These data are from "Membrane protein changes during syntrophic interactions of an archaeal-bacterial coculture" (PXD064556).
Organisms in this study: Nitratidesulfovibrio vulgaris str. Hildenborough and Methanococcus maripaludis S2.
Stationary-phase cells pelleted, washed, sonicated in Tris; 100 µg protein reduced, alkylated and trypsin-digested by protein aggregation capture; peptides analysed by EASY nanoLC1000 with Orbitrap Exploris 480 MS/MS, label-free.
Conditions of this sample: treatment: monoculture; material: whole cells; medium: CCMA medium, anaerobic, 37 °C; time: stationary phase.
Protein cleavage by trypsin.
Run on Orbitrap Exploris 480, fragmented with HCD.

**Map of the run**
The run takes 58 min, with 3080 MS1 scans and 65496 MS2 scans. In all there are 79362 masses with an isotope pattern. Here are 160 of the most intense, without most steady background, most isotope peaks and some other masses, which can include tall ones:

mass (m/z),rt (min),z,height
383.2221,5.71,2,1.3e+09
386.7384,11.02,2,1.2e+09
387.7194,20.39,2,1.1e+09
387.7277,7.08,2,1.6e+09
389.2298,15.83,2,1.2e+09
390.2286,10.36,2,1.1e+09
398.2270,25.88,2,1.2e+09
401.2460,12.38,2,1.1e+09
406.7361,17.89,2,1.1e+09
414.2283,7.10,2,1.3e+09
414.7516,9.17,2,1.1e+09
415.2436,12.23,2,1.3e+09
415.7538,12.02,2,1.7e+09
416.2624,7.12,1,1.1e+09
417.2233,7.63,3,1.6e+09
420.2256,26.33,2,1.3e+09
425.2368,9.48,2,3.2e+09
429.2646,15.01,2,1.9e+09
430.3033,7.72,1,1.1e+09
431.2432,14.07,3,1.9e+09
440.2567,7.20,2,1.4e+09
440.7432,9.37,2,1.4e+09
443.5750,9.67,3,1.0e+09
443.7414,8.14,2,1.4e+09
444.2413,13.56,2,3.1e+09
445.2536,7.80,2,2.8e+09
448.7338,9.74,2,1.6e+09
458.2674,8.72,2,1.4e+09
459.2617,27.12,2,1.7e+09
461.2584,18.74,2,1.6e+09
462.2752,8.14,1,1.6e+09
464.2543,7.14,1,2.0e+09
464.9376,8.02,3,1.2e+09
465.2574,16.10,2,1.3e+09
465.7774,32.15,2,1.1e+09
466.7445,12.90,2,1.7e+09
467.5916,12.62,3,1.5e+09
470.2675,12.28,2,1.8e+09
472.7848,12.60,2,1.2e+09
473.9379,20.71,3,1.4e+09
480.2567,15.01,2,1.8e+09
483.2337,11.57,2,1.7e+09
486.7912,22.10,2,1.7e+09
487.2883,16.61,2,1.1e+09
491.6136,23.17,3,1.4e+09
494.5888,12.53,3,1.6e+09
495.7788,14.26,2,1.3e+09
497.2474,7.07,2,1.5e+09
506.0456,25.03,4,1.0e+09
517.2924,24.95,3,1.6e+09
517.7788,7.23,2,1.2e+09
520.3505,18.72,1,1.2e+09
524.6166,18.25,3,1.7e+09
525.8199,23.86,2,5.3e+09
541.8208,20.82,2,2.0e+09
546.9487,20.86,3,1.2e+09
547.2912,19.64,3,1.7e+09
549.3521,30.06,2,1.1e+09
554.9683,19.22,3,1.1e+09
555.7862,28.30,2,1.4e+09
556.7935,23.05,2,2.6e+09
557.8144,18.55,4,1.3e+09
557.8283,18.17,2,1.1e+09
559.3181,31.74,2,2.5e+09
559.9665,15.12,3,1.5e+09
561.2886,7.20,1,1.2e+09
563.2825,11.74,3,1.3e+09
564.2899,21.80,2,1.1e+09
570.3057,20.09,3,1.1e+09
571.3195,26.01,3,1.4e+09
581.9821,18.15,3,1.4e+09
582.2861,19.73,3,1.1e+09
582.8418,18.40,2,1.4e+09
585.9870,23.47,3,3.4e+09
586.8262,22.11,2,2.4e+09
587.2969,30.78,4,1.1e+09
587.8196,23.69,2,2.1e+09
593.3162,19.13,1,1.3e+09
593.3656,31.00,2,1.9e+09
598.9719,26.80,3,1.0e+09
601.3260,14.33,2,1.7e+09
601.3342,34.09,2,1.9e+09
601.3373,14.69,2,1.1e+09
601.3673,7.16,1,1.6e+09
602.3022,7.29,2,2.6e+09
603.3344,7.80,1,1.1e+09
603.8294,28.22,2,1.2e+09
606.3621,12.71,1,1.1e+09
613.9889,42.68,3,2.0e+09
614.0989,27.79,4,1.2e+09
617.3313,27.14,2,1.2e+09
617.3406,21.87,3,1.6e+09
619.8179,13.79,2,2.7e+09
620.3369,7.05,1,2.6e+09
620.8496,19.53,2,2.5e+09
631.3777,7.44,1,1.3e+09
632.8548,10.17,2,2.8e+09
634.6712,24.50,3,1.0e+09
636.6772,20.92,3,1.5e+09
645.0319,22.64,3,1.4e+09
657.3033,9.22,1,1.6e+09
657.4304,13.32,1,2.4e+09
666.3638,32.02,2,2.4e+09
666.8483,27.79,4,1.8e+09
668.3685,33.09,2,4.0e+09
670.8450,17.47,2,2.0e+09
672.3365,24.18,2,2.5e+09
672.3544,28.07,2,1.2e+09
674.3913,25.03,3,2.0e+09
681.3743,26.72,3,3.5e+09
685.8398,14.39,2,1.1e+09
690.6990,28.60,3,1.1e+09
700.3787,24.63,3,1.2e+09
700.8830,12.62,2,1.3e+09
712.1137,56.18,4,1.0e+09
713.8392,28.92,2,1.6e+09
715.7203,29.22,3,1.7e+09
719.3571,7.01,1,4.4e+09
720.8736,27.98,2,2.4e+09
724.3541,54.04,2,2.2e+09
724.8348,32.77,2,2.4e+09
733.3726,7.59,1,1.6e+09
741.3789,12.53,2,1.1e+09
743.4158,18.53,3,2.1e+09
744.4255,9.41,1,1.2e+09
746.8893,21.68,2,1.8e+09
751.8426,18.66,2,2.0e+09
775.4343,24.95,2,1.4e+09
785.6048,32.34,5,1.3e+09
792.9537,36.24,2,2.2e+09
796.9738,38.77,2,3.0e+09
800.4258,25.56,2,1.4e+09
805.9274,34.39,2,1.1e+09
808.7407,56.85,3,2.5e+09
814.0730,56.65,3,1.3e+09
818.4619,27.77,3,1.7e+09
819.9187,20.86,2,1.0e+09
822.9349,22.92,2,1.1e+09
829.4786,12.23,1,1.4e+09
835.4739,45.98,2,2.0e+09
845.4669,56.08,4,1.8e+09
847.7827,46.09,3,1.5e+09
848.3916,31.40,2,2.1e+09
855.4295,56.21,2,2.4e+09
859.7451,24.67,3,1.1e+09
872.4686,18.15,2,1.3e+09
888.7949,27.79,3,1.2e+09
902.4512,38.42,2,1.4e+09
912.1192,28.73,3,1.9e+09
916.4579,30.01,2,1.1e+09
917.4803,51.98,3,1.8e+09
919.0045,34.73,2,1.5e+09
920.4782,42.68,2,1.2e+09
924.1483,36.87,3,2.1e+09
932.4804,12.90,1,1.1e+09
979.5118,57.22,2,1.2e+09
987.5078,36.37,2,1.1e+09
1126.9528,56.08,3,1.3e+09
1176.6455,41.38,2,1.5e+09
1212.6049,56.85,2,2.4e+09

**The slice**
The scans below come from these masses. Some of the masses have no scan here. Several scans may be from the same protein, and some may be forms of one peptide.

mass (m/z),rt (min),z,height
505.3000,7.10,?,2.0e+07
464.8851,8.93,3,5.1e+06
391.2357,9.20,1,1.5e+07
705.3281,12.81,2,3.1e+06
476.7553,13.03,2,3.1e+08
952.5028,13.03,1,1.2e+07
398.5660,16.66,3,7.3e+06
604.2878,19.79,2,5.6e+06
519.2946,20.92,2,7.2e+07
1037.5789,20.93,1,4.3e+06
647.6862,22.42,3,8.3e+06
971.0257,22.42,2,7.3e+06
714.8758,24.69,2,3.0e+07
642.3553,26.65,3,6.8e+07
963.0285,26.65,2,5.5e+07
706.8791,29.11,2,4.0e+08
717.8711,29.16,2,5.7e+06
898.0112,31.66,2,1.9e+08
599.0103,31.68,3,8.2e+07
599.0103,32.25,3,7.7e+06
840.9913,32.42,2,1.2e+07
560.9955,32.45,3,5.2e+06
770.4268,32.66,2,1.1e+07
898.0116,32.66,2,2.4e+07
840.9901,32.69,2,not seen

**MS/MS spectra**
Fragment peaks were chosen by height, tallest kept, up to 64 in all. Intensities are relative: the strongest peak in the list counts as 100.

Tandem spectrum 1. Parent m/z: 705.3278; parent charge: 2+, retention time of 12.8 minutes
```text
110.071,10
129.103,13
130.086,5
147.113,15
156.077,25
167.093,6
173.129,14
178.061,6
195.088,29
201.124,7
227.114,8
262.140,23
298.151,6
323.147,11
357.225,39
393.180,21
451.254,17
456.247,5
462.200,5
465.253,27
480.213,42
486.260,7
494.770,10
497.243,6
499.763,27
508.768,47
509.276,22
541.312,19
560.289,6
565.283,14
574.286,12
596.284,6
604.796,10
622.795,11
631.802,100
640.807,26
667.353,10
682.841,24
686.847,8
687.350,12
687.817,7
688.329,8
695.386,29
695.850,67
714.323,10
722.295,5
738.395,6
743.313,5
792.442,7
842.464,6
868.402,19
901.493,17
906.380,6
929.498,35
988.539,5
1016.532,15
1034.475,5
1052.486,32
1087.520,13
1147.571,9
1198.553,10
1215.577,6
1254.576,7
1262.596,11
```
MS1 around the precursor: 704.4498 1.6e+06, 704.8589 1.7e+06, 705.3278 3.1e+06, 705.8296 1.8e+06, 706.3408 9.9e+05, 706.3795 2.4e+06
Proposed peptide: unassigned

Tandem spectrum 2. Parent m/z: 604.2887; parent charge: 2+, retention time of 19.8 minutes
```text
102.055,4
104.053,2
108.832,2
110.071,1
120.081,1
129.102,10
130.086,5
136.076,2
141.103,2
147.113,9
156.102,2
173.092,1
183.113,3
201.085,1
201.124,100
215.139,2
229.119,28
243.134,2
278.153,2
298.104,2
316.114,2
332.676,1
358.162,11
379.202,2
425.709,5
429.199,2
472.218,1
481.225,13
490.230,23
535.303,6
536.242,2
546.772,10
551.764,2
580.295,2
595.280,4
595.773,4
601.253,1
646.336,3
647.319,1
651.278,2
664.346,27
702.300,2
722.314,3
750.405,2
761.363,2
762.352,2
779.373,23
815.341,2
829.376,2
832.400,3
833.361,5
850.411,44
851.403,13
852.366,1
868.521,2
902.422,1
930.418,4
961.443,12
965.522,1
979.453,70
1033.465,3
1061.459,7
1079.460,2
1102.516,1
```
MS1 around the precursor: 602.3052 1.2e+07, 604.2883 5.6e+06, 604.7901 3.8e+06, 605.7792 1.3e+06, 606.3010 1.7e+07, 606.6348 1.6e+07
Proposed peptide: DIEADERTMK
Assignment confidence: 0.99
Peaks accounted for:
102.055 → E immonium
104.053 → M immonium
129.102 → y1-H2O
130.086 → y1-NH3
147.113 → y1
173.092 → int. EA-CO
201.085 → int. EA
201.124 → a2
215.139 → int. IE-CO
229.119 → b2
243.134 → int. IE
278.153 → y2
298.104 → int. EAD-H2O
316.114 → int. EAD
332.676 → y5²⁺
358.162 → b3
379.202 → y3
425.709 → y7²⁺
429.199 → b4
472.218 → int. ADER
481.225 → y8-H2O²⁺
490.230 → y8²⁺
535.303 → y4
546.772 → y9²⁺
595.280 → prec-H2O²⁺
595.773 → prec-NH3²⁺
646.336 → y5-H2O
647.319 → y5-NH3
664.346 → y5
761.363 → y6-H2O
762.352 → y6-NH3
779.373 → y6
829.376 → b7
832.400 → y7-H2O
850.411 → y7
902.422 → a8
930.418 → b8
961.443 → y8-H2O
979.453 → y8
1033.465 → a9
1061.459 → b9

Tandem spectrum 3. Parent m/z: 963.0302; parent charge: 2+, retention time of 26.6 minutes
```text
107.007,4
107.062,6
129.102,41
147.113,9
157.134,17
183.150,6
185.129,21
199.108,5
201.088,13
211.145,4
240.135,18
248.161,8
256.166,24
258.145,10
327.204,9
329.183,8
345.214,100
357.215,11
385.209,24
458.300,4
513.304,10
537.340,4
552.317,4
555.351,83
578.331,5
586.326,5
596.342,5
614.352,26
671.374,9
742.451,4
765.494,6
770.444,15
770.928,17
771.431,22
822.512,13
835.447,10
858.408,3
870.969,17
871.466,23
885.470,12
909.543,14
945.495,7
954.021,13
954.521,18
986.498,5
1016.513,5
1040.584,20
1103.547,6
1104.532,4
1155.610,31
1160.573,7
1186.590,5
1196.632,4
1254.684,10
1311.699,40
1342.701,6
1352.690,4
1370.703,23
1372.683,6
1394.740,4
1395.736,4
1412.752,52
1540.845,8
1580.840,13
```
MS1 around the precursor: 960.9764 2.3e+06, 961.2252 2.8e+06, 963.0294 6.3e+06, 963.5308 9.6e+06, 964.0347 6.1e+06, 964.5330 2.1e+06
Proposed peptide: AIAEKTGVDMSGPIPLPTK
Assignment confidence: 0.99
Peaks accounted for:
129.102 → y1-H2O
147.113 → y1
157.134 → a2
183.150 → int. PI-CO
185.129 → b2
199.108 → int. PT
201.088 → int. AE
211.145 → int. PI
240.135 → int. EK-H2O
248.161 → y2
256.166 → b3
258.145 → int. EK
327.204 → y3-H2O
329.183 → int. AEK
345.214 → y3
357.215 → a4
385.209 → b4
458.300 → y4
513.304 → b5
537.340 → y5-H2O
555.351 → y5
596.342 → b6-H2O
614.352 → b6
671.374 → b7
742.451 → a8
765.494 → y7
770.444 → b8
770.928 → y15²⁺
771.431 → y15²⁺ 13C
822.512 → y8
835.447 → y16²⁺
870.969 → y17²⁺
871.466 → y17²⁺ 13C
885.470 → b9
909.543 → y9
954.021 → prec-H2O²⁺
954.521 → prec-NH3²⁺
1016.513 → b10
1040.584 → y10
1103.547 → b11
1155.610 → y11
1160.573 → b12
1254.684 → y12
1311.699 → y13
1342.701 → a14
1352.690 → b14-H2O
1370.703 → b14
1394.740 → y14-H2O
1395.736 → y14-H2O 13C
1412.752 → y14
1540.845 → y15
1580.840 → b16

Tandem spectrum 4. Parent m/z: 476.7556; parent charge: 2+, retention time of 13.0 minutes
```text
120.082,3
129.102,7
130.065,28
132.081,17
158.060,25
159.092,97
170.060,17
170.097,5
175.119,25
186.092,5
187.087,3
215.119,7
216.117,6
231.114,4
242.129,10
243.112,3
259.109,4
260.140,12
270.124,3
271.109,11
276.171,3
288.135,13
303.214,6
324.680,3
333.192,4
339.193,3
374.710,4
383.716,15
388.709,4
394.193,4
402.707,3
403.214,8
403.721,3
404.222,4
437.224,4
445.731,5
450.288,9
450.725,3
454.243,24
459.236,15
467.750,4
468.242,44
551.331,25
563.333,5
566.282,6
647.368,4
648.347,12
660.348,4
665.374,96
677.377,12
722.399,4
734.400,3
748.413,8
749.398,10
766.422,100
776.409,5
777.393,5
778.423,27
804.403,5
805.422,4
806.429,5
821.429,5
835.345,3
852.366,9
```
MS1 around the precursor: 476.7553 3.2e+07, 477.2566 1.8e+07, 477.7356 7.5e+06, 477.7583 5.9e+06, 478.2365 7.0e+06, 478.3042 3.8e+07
Proposed peptide: WTNTFKR
Assignment confidence: 0.99
Peaks accounted for:
120.082 → F immonium
159.092 → W immonium
175.119 → y1
260.140 → a2
270.124 → b2-H2O
276.171 → y4²⁺
288.135 → b2
303.214 → y2
324.680 → y5-NH3²⁺
333.192 → y5²⁺
374.710 → y6-H2O²⁺
383.716 → y6²⁺
450.288 → y3
467.750 → prec-H2O²⁺
468.242 → prec-NH3²⁺
551.331 → y4
647.368 → y5-H2O
648.347 → y5-NH3
665.374 → y5
748.413 → y6-H2O
749.398 → y6-NH3
766.422 → y6

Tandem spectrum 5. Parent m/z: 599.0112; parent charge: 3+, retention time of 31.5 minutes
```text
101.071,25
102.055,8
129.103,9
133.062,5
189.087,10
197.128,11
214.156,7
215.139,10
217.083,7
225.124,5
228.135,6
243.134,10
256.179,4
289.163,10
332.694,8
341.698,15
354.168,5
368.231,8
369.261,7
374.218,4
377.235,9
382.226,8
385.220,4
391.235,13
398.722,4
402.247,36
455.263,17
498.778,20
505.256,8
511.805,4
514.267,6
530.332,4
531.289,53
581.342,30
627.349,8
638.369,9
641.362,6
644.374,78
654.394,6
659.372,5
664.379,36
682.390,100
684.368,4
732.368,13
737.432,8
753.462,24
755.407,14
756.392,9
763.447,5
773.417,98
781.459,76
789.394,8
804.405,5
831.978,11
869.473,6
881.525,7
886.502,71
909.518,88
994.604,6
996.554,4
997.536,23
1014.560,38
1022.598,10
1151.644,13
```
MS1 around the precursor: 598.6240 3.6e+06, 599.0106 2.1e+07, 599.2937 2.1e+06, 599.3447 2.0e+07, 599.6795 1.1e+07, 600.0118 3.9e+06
Proposed peptide: VRIPDTVQIEIELRN
Assignment confidence: 0.99
Peaks accounted for:
101.071 → Q immonium
102.055 → E immonium
133.062 → y1
189.087 → int. DT-CO
215.139 → int. IE-CO
217.083 → int. DT
225.124 → int. IE-H2O
228.135 → int. VQ
243.134 → int. IE
256.179 → b2
289.163 → y2
332.694 → b6-H2O²⁺
341.698 → b6²⁺
369.261 → b3
382.226 → b7-H2O²⁺
385.220 → y3-NH3
391.235 → b7²⁺
402.247 → y3
455.263 → b8²⁺
498.778 → y8-H2O²⁺
511.805 → b9²⁺
514.267 → y4-NH3
531.289 → y4
581.342 → b5
627.349 → y5-NH3
644.374 → y5
654.394 → a6
664.379 → b6-H2O
682.390 → b6
753.462 → a7
755.407 → y6-H2O
756.392 → y6-NH3
763.447 → b7-H2O
773.417 → y6
781.459 → b7
831.978 → b14²⁺
869.473 → y7-NH3
881.525 → a8
886.502 → y7
909.518 → b8
994.604 → a9
996.554 → y8-H2O
997.536 → y8-NH3
1014.560 → y8
1022.598 → b9
1151.644 → b10

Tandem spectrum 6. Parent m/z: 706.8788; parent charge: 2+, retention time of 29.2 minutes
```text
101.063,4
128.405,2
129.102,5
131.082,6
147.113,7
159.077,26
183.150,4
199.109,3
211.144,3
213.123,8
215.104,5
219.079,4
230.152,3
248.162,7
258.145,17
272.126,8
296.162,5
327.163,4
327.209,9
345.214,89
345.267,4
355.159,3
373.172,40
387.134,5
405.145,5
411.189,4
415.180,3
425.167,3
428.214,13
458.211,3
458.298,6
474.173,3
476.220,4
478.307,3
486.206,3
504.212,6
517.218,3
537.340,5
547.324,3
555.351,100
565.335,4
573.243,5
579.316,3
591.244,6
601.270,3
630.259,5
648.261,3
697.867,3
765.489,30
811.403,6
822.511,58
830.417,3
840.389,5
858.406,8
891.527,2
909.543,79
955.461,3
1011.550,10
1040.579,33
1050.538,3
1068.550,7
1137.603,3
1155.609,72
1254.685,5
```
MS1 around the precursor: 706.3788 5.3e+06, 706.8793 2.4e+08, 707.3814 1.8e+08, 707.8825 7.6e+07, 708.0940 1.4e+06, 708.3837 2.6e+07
Against scan 3, the neutral mass is about 512.30 Da lighter. The peaks in common include that scan's y4, y5, y7, y8, y9, y10, y11 and y12. Shifted by that mass: that scan's b7 to 159.077 (b2 here), b8 to 258.145 (b3 here), b9 to 373.172 (b4 here), b10 to 504.212 (b5 here), b11 to 591.244 (b6 here).
Proposed peptide: TGVDMSGPIPLPTK
Assignment confidence: 0.99
Peaks accounted for:
129.102 → y1-H2O
131.082 → a2
147.113 → y1
159.077 → b2
183.150 → int. PI-CO
199.109 → int. PT
211.144 → int. PI
215.104 → int. VD
219.079 → int. MS
230.152 → a3
248.162 → y2
258.145 → b3
272.126 → int. GVD
345.214 → y3
355.159 → b4-H2O
373.172 → b4
458.298 → y4
476.220 → a5
486.206 → b5-H2O
504.212 → b5
537.340 → y5-H2O
555.351 → y5
591.244 → b6
630.259 → b7-H2O
648.261 → b7
697.867 → prec-H2O²⁺
765.489 → y7
822.511 → y8
840.389 → b9-H2O
858.406 → b9
891.527 → y9-H2O
909.543 → y9
955.461 → b10
1040.579 → y10
1050.538 → b11-H2O
1068.550 → b11
1137.603 → y11-H2O
1155.609 → y11
1254.685 → y12

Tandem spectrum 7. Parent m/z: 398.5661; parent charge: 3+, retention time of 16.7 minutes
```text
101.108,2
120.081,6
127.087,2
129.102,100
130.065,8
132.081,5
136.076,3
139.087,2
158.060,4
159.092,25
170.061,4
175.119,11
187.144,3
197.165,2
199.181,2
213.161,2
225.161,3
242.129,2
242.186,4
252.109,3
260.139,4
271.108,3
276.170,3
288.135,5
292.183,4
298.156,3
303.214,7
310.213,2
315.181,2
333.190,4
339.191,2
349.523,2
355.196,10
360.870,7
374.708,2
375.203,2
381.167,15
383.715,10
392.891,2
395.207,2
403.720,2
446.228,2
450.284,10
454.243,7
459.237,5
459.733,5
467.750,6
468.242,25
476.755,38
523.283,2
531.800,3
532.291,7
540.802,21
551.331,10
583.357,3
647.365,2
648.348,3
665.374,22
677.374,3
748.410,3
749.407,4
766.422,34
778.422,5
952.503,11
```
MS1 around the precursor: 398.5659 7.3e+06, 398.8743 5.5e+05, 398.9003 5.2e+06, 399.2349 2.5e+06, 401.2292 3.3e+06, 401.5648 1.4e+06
Compared with scan 4, this peptide measures about 241.18 Da heavier. Recurring here: scan 4's y2, y3, y4, y4²⁺, y5, y5²⁺, y6 and y6²⁺.
Proposed peptide: LKWTNTFKR
Assignment confidence: 0.99
Peaks accounted for:
101.108 → K immonium
120.081 → F immonium
159.092 → W immonium
175.119 → y1
225.161 → b2-NH3
242.186 → b2
260.139 → int. WT-CO
276.170 → y4²⁺
288.135 → int. WT
303.214 → y2
315.181 → int. KW
333.190 → y5²⁺
360.870 → y8³⁺
374.708 → y6-H2O²⁺
375.203 → y6-NH3²⁺
383.715 → y6²⁺
392.891 → prec-NH3³⁺
450.284 → y3
467.750 → y7-H2O²⁺
468.242 → y7-NH3²⁺
476.755 → y7²⁺
531.800 → y8-H2O²⁺
532.291 → y8-NH3²⁺
540.802 → y8²⁺
551.331 → y4
647.365 → y5-H2O
648.348 → y5-NH3
665.374 → y5
748.410 → y6-H2O
766.422 → y6
952.503 → y7

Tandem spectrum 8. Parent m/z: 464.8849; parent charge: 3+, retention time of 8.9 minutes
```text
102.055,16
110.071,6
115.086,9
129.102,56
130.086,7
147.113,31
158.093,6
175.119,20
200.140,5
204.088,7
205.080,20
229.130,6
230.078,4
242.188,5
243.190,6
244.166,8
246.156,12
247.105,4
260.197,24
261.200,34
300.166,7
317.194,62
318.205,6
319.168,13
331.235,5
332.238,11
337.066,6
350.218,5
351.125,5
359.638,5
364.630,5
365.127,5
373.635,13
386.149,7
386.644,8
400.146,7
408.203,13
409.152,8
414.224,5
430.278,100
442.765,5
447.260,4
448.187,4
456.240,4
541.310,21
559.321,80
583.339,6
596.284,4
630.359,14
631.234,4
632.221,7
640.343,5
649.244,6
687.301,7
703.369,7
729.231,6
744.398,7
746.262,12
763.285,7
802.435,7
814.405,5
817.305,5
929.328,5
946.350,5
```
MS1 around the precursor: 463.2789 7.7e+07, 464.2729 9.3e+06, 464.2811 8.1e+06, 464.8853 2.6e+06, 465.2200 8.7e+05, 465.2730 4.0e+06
Proposed peptide: none found

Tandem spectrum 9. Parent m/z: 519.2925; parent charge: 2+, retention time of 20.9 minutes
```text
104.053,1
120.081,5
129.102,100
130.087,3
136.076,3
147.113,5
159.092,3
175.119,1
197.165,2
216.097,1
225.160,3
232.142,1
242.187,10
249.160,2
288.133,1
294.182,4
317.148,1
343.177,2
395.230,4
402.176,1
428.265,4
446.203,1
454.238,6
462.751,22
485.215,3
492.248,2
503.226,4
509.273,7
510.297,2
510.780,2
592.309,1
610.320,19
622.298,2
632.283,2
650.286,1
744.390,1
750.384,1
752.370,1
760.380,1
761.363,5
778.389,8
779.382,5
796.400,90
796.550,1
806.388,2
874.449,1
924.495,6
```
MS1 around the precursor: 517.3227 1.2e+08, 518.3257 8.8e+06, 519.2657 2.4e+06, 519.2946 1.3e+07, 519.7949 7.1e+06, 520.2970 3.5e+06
Against scan 7, the neutral mass is about 156.11 Da lighter. Shared peaks include scan 7's b2. Moved by the same mass: scan 7's y2 to 147.113 (y1 here), y3 to 294.182 (y2 here), y4 to 395.230 (y3 here), y5 to 509.273 (y4 here), y6 to 610.320 (y5 here).
Proposed peptide: LKWTNTFK
Assignment confidence: 0.99
Peaks accounted for:
120.081 → F immonium
129.102 → y1-H2O
130.087 → y1-NH3
147.113 → y1
159.092 → W immonium
216.097 → int. TN
225.160 → b2-NH3
242.187 → b2
288.133 → int. WT
294.182 → y2
317.148 → int. TNT
395.230 → y3
402.176 → int. WTN
428.265 → b3
454.238 → y7-NH3²⁺
462.751 → y7²⁺
492.248 → y4-NH3
503.226 → int. WTNT
509.273 → y4
510.780 → prec-NH3²⁺
592.309 → y5-H2O
610.320 → y5
778.389 → y6-H2O
796.400 → y6
874.449 → b7-NH3
924.495 → y7

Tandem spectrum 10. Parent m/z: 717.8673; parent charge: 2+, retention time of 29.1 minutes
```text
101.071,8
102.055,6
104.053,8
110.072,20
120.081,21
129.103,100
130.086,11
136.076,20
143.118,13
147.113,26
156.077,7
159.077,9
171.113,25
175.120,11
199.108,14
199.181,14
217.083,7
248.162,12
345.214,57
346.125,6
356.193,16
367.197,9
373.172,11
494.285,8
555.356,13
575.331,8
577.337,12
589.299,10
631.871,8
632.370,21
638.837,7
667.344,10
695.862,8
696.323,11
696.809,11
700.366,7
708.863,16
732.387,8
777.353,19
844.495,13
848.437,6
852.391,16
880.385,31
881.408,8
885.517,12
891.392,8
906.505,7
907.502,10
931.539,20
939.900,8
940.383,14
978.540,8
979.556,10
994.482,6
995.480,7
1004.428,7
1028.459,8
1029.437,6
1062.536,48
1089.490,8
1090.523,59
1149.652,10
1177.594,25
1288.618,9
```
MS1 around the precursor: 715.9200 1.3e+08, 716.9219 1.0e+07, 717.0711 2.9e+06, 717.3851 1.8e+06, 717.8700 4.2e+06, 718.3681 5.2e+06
Proposed peptide: no peptide assigned

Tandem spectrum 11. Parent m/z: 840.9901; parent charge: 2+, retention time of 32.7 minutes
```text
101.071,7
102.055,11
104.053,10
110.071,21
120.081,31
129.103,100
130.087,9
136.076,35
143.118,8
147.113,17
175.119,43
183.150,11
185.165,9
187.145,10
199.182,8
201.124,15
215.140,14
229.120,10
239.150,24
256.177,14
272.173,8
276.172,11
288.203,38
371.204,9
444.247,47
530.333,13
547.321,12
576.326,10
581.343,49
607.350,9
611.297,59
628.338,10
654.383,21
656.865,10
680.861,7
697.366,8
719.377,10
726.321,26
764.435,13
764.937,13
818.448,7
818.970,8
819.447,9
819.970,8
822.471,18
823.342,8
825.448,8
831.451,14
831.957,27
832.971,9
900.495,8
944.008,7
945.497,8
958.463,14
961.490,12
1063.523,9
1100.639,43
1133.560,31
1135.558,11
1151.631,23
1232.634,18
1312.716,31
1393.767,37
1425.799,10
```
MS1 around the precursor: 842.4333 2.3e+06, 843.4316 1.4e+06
Compared with scan 5, the neutral mass is about 114.05 Da lighter. The peaks in common include that scan's b2 and b5. Shifted by that mass: that scan's y2 to 175.119 (y1 here), y3 to 288.203 (y2 here), y5 to 530.333 (y4 here).
Proposed peptide: VRIPDTVQIEIELR
Assignment confidence: 0.90
Peaks accounted for:
101.071 → Q immonium
102.055 → E immonium
175.119 → y1
239.150 → b2-NH3
256.177 → b2
288.203 → y2
530.333 → y4
576.326 → b10²⁺
581.343 → b5
656.865 → y11²⁺
764.435 → b7-NH3
1100.639 → y9
1312.716 → y11
1393.767 → b12
1425.799 → y12

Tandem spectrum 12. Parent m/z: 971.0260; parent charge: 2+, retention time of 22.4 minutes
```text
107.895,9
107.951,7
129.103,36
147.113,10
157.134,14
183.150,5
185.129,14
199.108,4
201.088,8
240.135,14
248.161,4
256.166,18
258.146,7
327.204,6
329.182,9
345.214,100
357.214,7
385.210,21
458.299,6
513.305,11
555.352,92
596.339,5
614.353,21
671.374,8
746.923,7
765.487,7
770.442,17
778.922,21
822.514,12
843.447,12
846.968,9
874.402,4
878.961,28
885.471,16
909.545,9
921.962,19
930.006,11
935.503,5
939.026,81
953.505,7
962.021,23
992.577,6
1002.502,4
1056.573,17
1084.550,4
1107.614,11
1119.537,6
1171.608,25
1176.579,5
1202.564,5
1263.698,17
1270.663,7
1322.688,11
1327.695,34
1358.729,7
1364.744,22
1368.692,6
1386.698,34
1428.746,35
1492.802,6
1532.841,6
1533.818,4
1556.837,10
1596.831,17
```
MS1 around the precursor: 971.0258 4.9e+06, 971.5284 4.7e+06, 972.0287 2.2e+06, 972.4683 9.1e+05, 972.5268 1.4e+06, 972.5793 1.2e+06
Compared with scan 3, this peptide measures about 15.99 Da heavier. Recurring here: that scan's y1, y2, y3, y4, y5, y7, y8 and y9. Shifted by that mass: that scan's b11 to 1119.537, b14 to 1386.698, b16 to 1596.831, y10 to 1056.573, y11 to 1171.608.
Proposed peptide: AIAEKTGVDM(+15.99)SGPIPLPTK
Assignment confidence: 0.99
Peaks accounted for:
129.103 → y1-H2O
147.113 → y1
157.134 → a2
185.129 → b2
199.108 → int. PT
201.088 → int. AE
240.135 → int. EK-H2O
248.161 → y2
256.166 → b3
258.146 → int. EK
327.204 → y3-H2O
329.182 → int. AEK
345.214 → y3
357.214 → a4
385.210 → b4
458.299 → y4
513.305 → b5
555.352 → y5
596.339 → b6-H2O
614.353 → b6
671.374 → b7
746.923 → y15-CH4SO²⁺
765.487 → y7
770.442 → b8
778.922 → y15²⁺
822.514 → y8
843.447 → y16²⁺
846.968 → y17-CH4SO²⁺
878.961 → y17²⁺
885.471 → b9
909.545 → y9
935.503 → y18²⁺
939.026 → prec-CH4SO²⁺
962.021 → prec-H2O²⁺
992.577 → y10-CH4SO
1056.573 → y10
1107.614 → y11-CH4SO
1119.537 → b11
1171.608 → y11
1263.698 → y13-CH4SO
1270.663 → y12
1327.695 → y13
1364.744 → y14-CH4SO
1368.692 → b14-H2O
1386.698 → b14
1428.746 → y14
1532.841 → b16-CH4SO
1556.837 → y15
1596.831 → b16

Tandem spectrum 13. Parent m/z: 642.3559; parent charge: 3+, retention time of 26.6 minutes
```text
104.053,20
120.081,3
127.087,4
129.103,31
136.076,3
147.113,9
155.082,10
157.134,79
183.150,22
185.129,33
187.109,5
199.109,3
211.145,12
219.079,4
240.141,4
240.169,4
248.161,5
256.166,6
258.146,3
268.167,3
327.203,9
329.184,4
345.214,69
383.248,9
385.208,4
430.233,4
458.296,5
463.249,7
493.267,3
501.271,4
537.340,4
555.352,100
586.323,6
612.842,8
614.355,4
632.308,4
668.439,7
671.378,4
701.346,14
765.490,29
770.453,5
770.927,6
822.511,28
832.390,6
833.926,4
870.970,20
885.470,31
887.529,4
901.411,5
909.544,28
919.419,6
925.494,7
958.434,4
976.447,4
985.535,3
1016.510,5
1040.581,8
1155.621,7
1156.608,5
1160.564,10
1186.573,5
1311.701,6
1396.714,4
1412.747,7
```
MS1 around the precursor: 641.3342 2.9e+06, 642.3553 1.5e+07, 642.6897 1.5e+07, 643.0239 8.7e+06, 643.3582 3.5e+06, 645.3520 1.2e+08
Same neutral mass as scan 3, at another charge and at about the same time. The peaks in common include scan 3's y8, y9, y10, y11, y13, y14, y15²⁺ and y17²⁺.
Proposed peptide: AIAEKTGVDMSGPIPLPTK
Assignment confidence: 0.99
Peaks accounted for:
104.053 → M immonium
127.087 → int. GP-CO
129.103 → y1-H2O
147.113 → y1
155.082 → int. GP
157.134 → a2
183.150 → int. PI-CO
185.129 → b2
199.109 → int. PT
211.145 → int. PI
219.079 → int. MS
248.161 → y2
256.166 → b3
258.146 → int. EK
268.167 → int. GPI
327.203 → y3-H2O
329.184 → int. AEK
345.214 → y3
383.248 → y7²⁺
385.208 → b4
430.233 → int. AEKT
458.296 → y4
537.340 → y5-H2O
555.352 → y5
614.355 → b6
668.439 → y6
671.378 → b7
765.490 → y7
770.927 → y15²⁺
822.511 → y8
870.970 → y17²⁺
885.470 → b9
909.544 → y9
1016.510 → b10
1040.581 → y10
1155.621 → y11
1160.564 → b12
1311.701 → y13
1412.747 → y14

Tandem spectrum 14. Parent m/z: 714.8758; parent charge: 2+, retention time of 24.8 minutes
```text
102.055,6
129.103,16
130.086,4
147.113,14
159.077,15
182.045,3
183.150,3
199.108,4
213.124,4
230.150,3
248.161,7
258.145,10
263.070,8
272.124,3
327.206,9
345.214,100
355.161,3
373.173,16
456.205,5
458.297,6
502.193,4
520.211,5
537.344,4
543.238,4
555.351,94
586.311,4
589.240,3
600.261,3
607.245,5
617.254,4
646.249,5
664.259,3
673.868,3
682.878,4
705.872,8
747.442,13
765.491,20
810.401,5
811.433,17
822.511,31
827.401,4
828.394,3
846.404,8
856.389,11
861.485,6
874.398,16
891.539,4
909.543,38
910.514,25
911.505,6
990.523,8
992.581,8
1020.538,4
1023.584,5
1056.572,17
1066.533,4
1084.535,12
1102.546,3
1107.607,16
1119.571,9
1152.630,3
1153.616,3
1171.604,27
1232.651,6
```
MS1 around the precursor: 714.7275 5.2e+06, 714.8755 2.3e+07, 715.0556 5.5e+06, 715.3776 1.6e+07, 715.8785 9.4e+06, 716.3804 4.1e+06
Relative to scan 6, this peptide measures about 15.99 Da heavier. Recurring here: scan 6's y1, y2, y3, y4, y5, y7, y8 and y9. Moved by the same mass: scan 6's b5 to 520.211, b6 to 607.245, b7 to 664.259, b9 to 874.398, b11 to 1084.535.
Proposed peptide: TGVDM(+15.99)SGPIPLPTK
Assignment confidence: 0.99
Peaks accounted for:
129.103 → y1-H2O
130.086 → y1-NH3
147.113 → y1
159.077 → b2
199.108 → int. PT
230.150 → a3
248.161 → y2
258.145 → b3
263.070 → int. DM(+15.99)
272.124 → int. GVD
327.206 → y3-H2O
345.214 → y3
355.161 → b4-H2O
373.173 → b4
458.297 → y4
502.193 → b5-H2O
520.211 → b5
537.344 → y5-H2O
543.238 → b6-CH4SO
555.351 → y5
586.311 → y11²⁺
600.261 → b7-CH4SO
607.245 → b6
646.249 → b7-H2O
664.259 → b7
682.878 → prec-CH4SO²⁺
705.872 → prec-H2O²⁺
765.491 → y7
810.401 → b9-CH4SO
822.511 → y8
846.404 → a9
856.389 → b9-H2O
874.398 → b9
891.539 → y9-H2O
909.543 → y9
992.581 → y10-CH4SO
1020.538 → b11-CH4SO
1056.572 → y10
1066.533 → b11-H2O
1084.535 → b11
1107.607 → y11-CH4SO
1171.604 → y11

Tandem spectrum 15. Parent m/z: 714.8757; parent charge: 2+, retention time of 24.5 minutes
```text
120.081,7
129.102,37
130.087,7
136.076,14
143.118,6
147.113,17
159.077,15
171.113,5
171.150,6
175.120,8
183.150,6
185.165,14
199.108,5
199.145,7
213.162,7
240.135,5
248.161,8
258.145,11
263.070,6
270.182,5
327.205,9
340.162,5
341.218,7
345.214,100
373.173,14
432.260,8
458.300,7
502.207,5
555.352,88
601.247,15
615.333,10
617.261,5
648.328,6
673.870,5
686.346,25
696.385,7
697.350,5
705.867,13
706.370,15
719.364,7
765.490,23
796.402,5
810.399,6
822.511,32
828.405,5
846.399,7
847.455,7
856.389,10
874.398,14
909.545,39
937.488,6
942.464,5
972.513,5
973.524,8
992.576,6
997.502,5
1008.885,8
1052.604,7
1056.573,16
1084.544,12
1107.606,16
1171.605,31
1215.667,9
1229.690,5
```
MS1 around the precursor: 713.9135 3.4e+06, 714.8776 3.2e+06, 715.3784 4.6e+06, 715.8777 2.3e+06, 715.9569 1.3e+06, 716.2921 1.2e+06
The same precursor as scan 14 and at about the same time. Recurring here: scan 14's y3, y4, y5, y7, y8, y9, y10 and y11.
Proposed peptide: TGVDM(+15.99)SGPIPLPTK
Assignment confidence: 0.99
Peaks accounted for:
129.102 → y1-H2O
130.087 → y1-NH3
147.113 → y1
159.077 → b2
171.113 → int. PT-CO
199.108 → int. PT
240.135 → b3-H2O
248.161 → y2
258.145 → b3
263.070 → int. DM(+15.99)
327.205 → y3-H2O
345.214 → y3
373.173 → b4
458.300 → y4
555.352 → y5
705.867 → prec-H2O²⁺
706.370 → prec-H2O²⁺ 13C
765.490 → y7
810.399 → b9-CH4SO
822.511 → y8
856.389 → b9-H2O
874.398 → b9
909.545 → y9
992.576 → y10-CH4SO
1056.573 → y10
1084.544 → b11
1107.606 → y11-CH4SO
1171.605 → y11

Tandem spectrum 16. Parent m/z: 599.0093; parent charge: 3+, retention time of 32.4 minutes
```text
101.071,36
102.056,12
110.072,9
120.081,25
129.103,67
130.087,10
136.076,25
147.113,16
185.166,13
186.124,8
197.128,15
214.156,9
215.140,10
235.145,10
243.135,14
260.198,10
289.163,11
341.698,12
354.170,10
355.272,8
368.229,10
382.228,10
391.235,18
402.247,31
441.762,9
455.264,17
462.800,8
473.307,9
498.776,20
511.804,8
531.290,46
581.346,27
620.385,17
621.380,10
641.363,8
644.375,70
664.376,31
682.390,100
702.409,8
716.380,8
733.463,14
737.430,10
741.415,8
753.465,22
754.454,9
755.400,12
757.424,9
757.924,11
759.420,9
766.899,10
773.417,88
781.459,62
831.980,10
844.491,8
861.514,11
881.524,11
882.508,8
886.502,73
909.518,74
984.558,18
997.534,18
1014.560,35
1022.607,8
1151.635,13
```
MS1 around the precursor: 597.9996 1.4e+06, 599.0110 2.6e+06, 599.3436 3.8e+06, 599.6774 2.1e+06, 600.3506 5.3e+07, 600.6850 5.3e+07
Same precursor as scan 5. Recurring here: scan 5's b14²⁺, y2, y3, y4, y5, y6, y7 and y8.
Proposed peptide: VRIPDTVQIEIELRN
Assignment confidence: 0.99
Peaks accounted for:
101.071 → Q immonium
102.056 → E immonium
120.081 → b2-NH3²⁺
215.140 → int. IE-CO
243.135 → int. IE
289.163 → y2
341.698 → b6²⁺
382.228 → b7-H2O²⁺
391.235 → b7²⁺
402.247 → y3
455.264 → b8²⁺
498.776 → y8-H2O²⁺
511.804 → b9²⁺
531.290 → y4
581.346 → b5
644.375 → y5
664.376 → b6-H2O
682.390 → b6
753.465 → a7
755.400 → y6-H2O
773.417 → y6
781.459 → b7
831.980 → b14²⁺
881.524 → a8
886.502 → y7
909.518 → b8
997.534 → y8-NH3
1014.560 → y8
1022.607 → b9
1151.635 → b10

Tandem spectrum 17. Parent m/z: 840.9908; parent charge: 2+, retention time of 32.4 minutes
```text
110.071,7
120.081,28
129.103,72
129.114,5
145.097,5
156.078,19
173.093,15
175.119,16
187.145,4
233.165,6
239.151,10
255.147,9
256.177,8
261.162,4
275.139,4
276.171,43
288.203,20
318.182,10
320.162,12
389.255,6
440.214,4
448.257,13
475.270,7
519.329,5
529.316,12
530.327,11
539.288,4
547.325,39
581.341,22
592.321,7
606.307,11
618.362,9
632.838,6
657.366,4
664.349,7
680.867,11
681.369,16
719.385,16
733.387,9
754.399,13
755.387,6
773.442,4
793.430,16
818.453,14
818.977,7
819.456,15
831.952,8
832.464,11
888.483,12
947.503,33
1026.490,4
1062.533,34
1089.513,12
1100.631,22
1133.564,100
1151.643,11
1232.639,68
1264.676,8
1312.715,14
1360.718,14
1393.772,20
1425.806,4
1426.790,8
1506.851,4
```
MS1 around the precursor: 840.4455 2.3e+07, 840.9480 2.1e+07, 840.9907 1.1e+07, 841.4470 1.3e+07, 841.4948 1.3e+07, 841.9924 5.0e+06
The same precursor as scan 11 and at about the same time. Recurring here: scan 11's b5, b12, y1, y2, y4, y9, y11 and y12.
Proposed peptide: VRIPDTVQIEIELR
Assignment confidence: 0.90
Peaks accounted for:
129.114 → R immonium
175.119 → y1
239.151 → b2-NH3
256.177 → b2
288.203 → y2
530.327 → y4
581.341 → b5
1100.631 → y9
1151.643 → b10
1312.715 → y11
1393.772 → b12
1425.806 → y12
1506.851 → b13
Likely interfering peptide: TAFKVADEVLMNSVR, 2+, precursor 840.45. Ions: b2 173.093, b3 320.162, b4 448.257, b5 547.325, y5 606.307, b6 618.362, y6 719.385, b7 733.387, y7 818.453, y8 947.503, y9 1062.533, y10 1133.564, y11 1232.639

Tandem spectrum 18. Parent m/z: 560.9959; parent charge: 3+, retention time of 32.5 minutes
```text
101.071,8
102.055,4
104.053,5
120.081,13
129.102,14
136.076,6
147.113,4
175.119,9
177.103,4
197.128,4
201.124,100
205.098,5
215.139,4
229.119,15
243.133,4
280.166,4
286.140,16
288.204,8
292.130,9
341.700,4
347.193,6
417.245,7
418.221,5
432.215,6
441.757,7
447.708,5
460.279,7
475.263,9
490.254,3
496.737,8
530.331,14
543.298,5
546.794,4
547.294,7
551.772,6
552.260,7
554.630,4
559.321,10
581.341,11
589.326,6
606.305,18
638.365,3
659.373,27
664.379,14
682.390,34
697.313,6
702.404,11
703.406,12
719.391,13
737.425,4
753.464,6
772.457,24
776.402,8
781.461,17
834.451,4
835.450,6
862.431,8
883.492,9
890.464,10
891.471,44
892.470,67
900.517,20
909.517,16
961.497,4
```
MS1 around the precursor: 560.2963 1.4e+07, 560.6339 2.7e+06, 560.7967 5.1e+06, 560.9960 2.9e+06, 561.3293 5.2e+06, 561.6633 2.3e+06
The same neutral mass as scan 11, at another charge and at about the same time. Recurring here: that scan's b5, y1, y2 and y4.
Proposed peptide: VRIPDTVQIEIELR
Assignment confidence: 0.99
Peaks accounted for:
101.071 → Q immonium
102.055 → E immonium
120.081 → b2-NH3²⁺
175.119 → y1
288.204 → y2
341.700 → b6²⁺
417.245 → y3
441.757 → y7-H2O²⁺
530.331 → y4
581.341 → b5
659.373 → y5
664.379 → b6-H2O
682.390 → b6
753.464 → a7
772.457 → y6
781.461 → b7
883.492 → y7-NH3
900.517 → y7
909.517 → b8
Likely interfering peptide: DIGMLELAEK, 2+, precursor 559.79. Ions: y1 147.113, b2 229.119, b3 286.140, y3 347.193, y4 460.279, y6 702.404, y8 890.464

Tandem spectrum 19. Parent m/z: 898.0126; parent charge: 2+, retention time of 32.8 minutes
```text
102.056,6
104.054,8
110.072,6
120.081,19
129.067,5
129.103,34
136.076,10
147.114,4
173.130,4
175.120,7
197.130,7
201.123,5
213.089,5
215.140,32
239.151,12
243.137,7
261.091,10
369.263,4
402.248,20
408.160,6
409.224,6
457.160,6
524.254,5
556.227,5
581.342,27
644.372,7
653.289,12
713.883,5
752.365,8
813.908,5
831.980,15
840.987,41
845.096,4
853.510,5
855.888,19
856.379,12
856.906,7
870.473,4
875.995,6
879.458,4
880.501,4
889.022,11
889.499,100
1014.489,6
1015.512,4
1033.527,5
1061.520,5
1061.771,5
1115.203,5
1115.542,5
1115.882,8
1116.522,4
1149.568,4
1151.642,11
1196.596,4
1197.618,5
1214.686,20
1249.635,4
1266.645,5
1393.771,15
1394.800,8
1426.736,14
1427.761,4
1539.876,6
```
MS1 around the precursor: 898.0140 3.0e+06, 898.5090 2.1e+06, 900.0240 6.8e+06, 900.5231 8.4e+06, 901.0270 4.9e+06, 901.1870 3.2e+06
The same neutral mass as scan 5, in a different charge state. The peaks in common include scan 5's b3, b5, b10, b14²⁺, y3 and y5.
Proposed peptide: VRIPDTVQIEIELRN
Assignment confidence: 0.90
Peaks accounted for:
102.056 → E immonium
239.151 → b2-NH3
369.263 → b3
402.248 → y3
581.342 → b5
644.372 → y5
713.883 → y12²⁺
831.980 → b14²⁺
889.499 → prec-NH3²⁺
1151.642 → b10
1214.686 → y10
1393.771 → b12

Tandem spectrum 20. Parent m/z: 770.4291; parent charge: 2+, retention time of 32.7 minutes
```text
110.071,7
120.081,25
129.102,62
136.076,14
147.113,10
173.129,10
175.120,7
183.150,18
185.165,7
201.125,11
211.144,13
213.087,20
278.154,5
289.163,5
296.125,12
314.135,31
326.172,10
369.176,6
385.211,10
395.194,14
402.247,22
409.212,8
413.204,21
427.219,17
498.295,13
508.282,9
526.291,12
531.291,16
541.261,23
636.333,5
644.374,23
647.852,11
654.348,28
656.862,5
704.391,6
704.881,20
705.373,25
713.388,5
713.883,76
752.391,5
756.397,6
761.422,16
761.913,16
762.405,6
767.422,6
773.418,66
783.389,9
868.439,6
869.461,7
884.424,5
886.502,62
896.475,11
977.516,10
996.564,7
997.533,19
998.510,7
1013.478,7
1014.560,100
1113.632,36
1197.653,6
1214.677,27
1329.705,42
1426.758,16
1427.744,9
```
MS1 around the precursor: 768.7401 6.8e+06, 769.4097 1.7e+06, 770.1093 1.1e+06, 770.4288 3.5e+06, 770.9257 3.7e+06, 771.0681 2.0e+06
Compared with scan 16, this peptide measures about 255.16 Da lighter. Recurring here: that scan's y2, y3, y4, y5, y6, y7 and y8. Moved by the same mass, divided by the ion's charge: that scan's b6 to 427.219 (b4 here), b7 to 526.291 (b5 here), b8 to 654.348 (b6 here), b10 to 896.475 (b8 here), b14²⁺ to 704.391 (b12²⁺ here).
Proposed peptide: IPDTVQIEIELRN
Assignment confidence: 0.99
Peaks accounted for:
173.129 → int. TV-CO
183.150 → a2
201.125 → int. TV
211.144 → b2
213.087 → int. PD
289.163 → y2
296.125 → int. PDT-H2O
314.135 → int. PDT
326.172 → b3
402.247 → y3
409.212 → b4-H2O
413.204 → int. PDTV
427.219 → b4
498.295 → a5
508.282 → b5-H2O
526.291 → b5
531.291 → y4
541.261 → int. PDTVQ
636.333 → b6-H2O
644.374 → y5
654.348 → b6
704.391 → b12²⁺
704.881 → y12-H2O²⁺
705.373 → y12-NH3²⁺
713.883 → y12²⁺
756.397 → y6-NH3
761.422 → prec-H2O²⁺
761.913 → prec-NH3²⁺
773.418 → y6
886.502 → y7
896.475 → b8
997.533 → y8-NH3
1014.560 → y8
1113.632 → y9
1197.653 → y10-NH3
1214.677 → y10
1329.705 → y11
1426.758 → y12

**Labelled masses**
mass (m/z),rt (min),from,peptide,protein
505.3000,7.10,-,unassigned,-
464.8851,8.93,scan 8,unassigned,-
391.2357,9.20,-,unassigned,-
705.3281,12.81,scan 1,unassigned,-
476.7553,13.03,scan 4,WTNTFKR,rpl24e
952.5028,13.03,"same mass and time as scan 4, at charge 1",WTNTFKR,rpl24e
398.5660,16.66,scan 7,LKWTNTFKR,rpl24e
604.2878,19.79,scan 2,DIEADERTMK,rps10
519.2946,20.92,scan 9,LKWTNTFK,rpl24e
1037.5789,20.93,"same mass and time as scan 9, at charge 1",LKWTNTFK,rpl24e
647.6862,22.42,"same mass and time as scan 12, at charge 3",AIAEKTGVDM(+15.99)SGPIPLPTK,rps10
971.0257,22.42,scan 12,AIAEKTGVDM(+15.99)SGPIPLPTK,rps10
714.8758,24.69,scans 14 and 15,TGVDM(+15.99)SGPIPLPTK,rps10
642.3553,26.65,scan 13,AIAEKTGVDMSGPIPLPTK,rps10
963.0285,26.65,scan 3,AIAEKTGVDMSGPIPLPTK,rps10
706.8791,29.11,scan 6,TGVDMSGPIPLPTK,rps10
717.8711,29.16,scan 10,unassigned,-
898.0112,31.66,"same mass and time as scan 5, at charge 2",VRIPDTVQIEIELRN,rps10
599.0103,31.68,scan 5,VRIPDTVQIEIELRN,rps10
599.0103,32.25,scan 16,VRIPDTVQIEIELRN,rps10
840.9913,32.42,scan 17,VRIPDTVQIEIELR,rps10
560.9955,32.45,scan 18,VRIPDTVQIEIELR,rps10
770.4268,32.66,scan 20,IPDTVQIEIELRN,rps10
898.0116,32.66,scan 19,VRIPDTVQIEIELRN,rps10
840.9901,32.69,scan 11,VRIPDTVQIEIELR,rps10

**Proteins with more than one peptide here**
- Scans 2, 3, 5, 6, 11, 12, 13, 14, 15, 16, 17, 18, 19 and 20: 6 peptides of Small ribosomal subunit protein uS10 (rps10, Q6LXI0). These scans cover residues 25-43, 74-83 and 88-102 of its 102 residues.
- Scans 4, 7 and 9: 3 peptides of Large ribosomal subunit protein eL24 (rpl24e, P61123). These scans cover residues 49-57 of its 62 residues.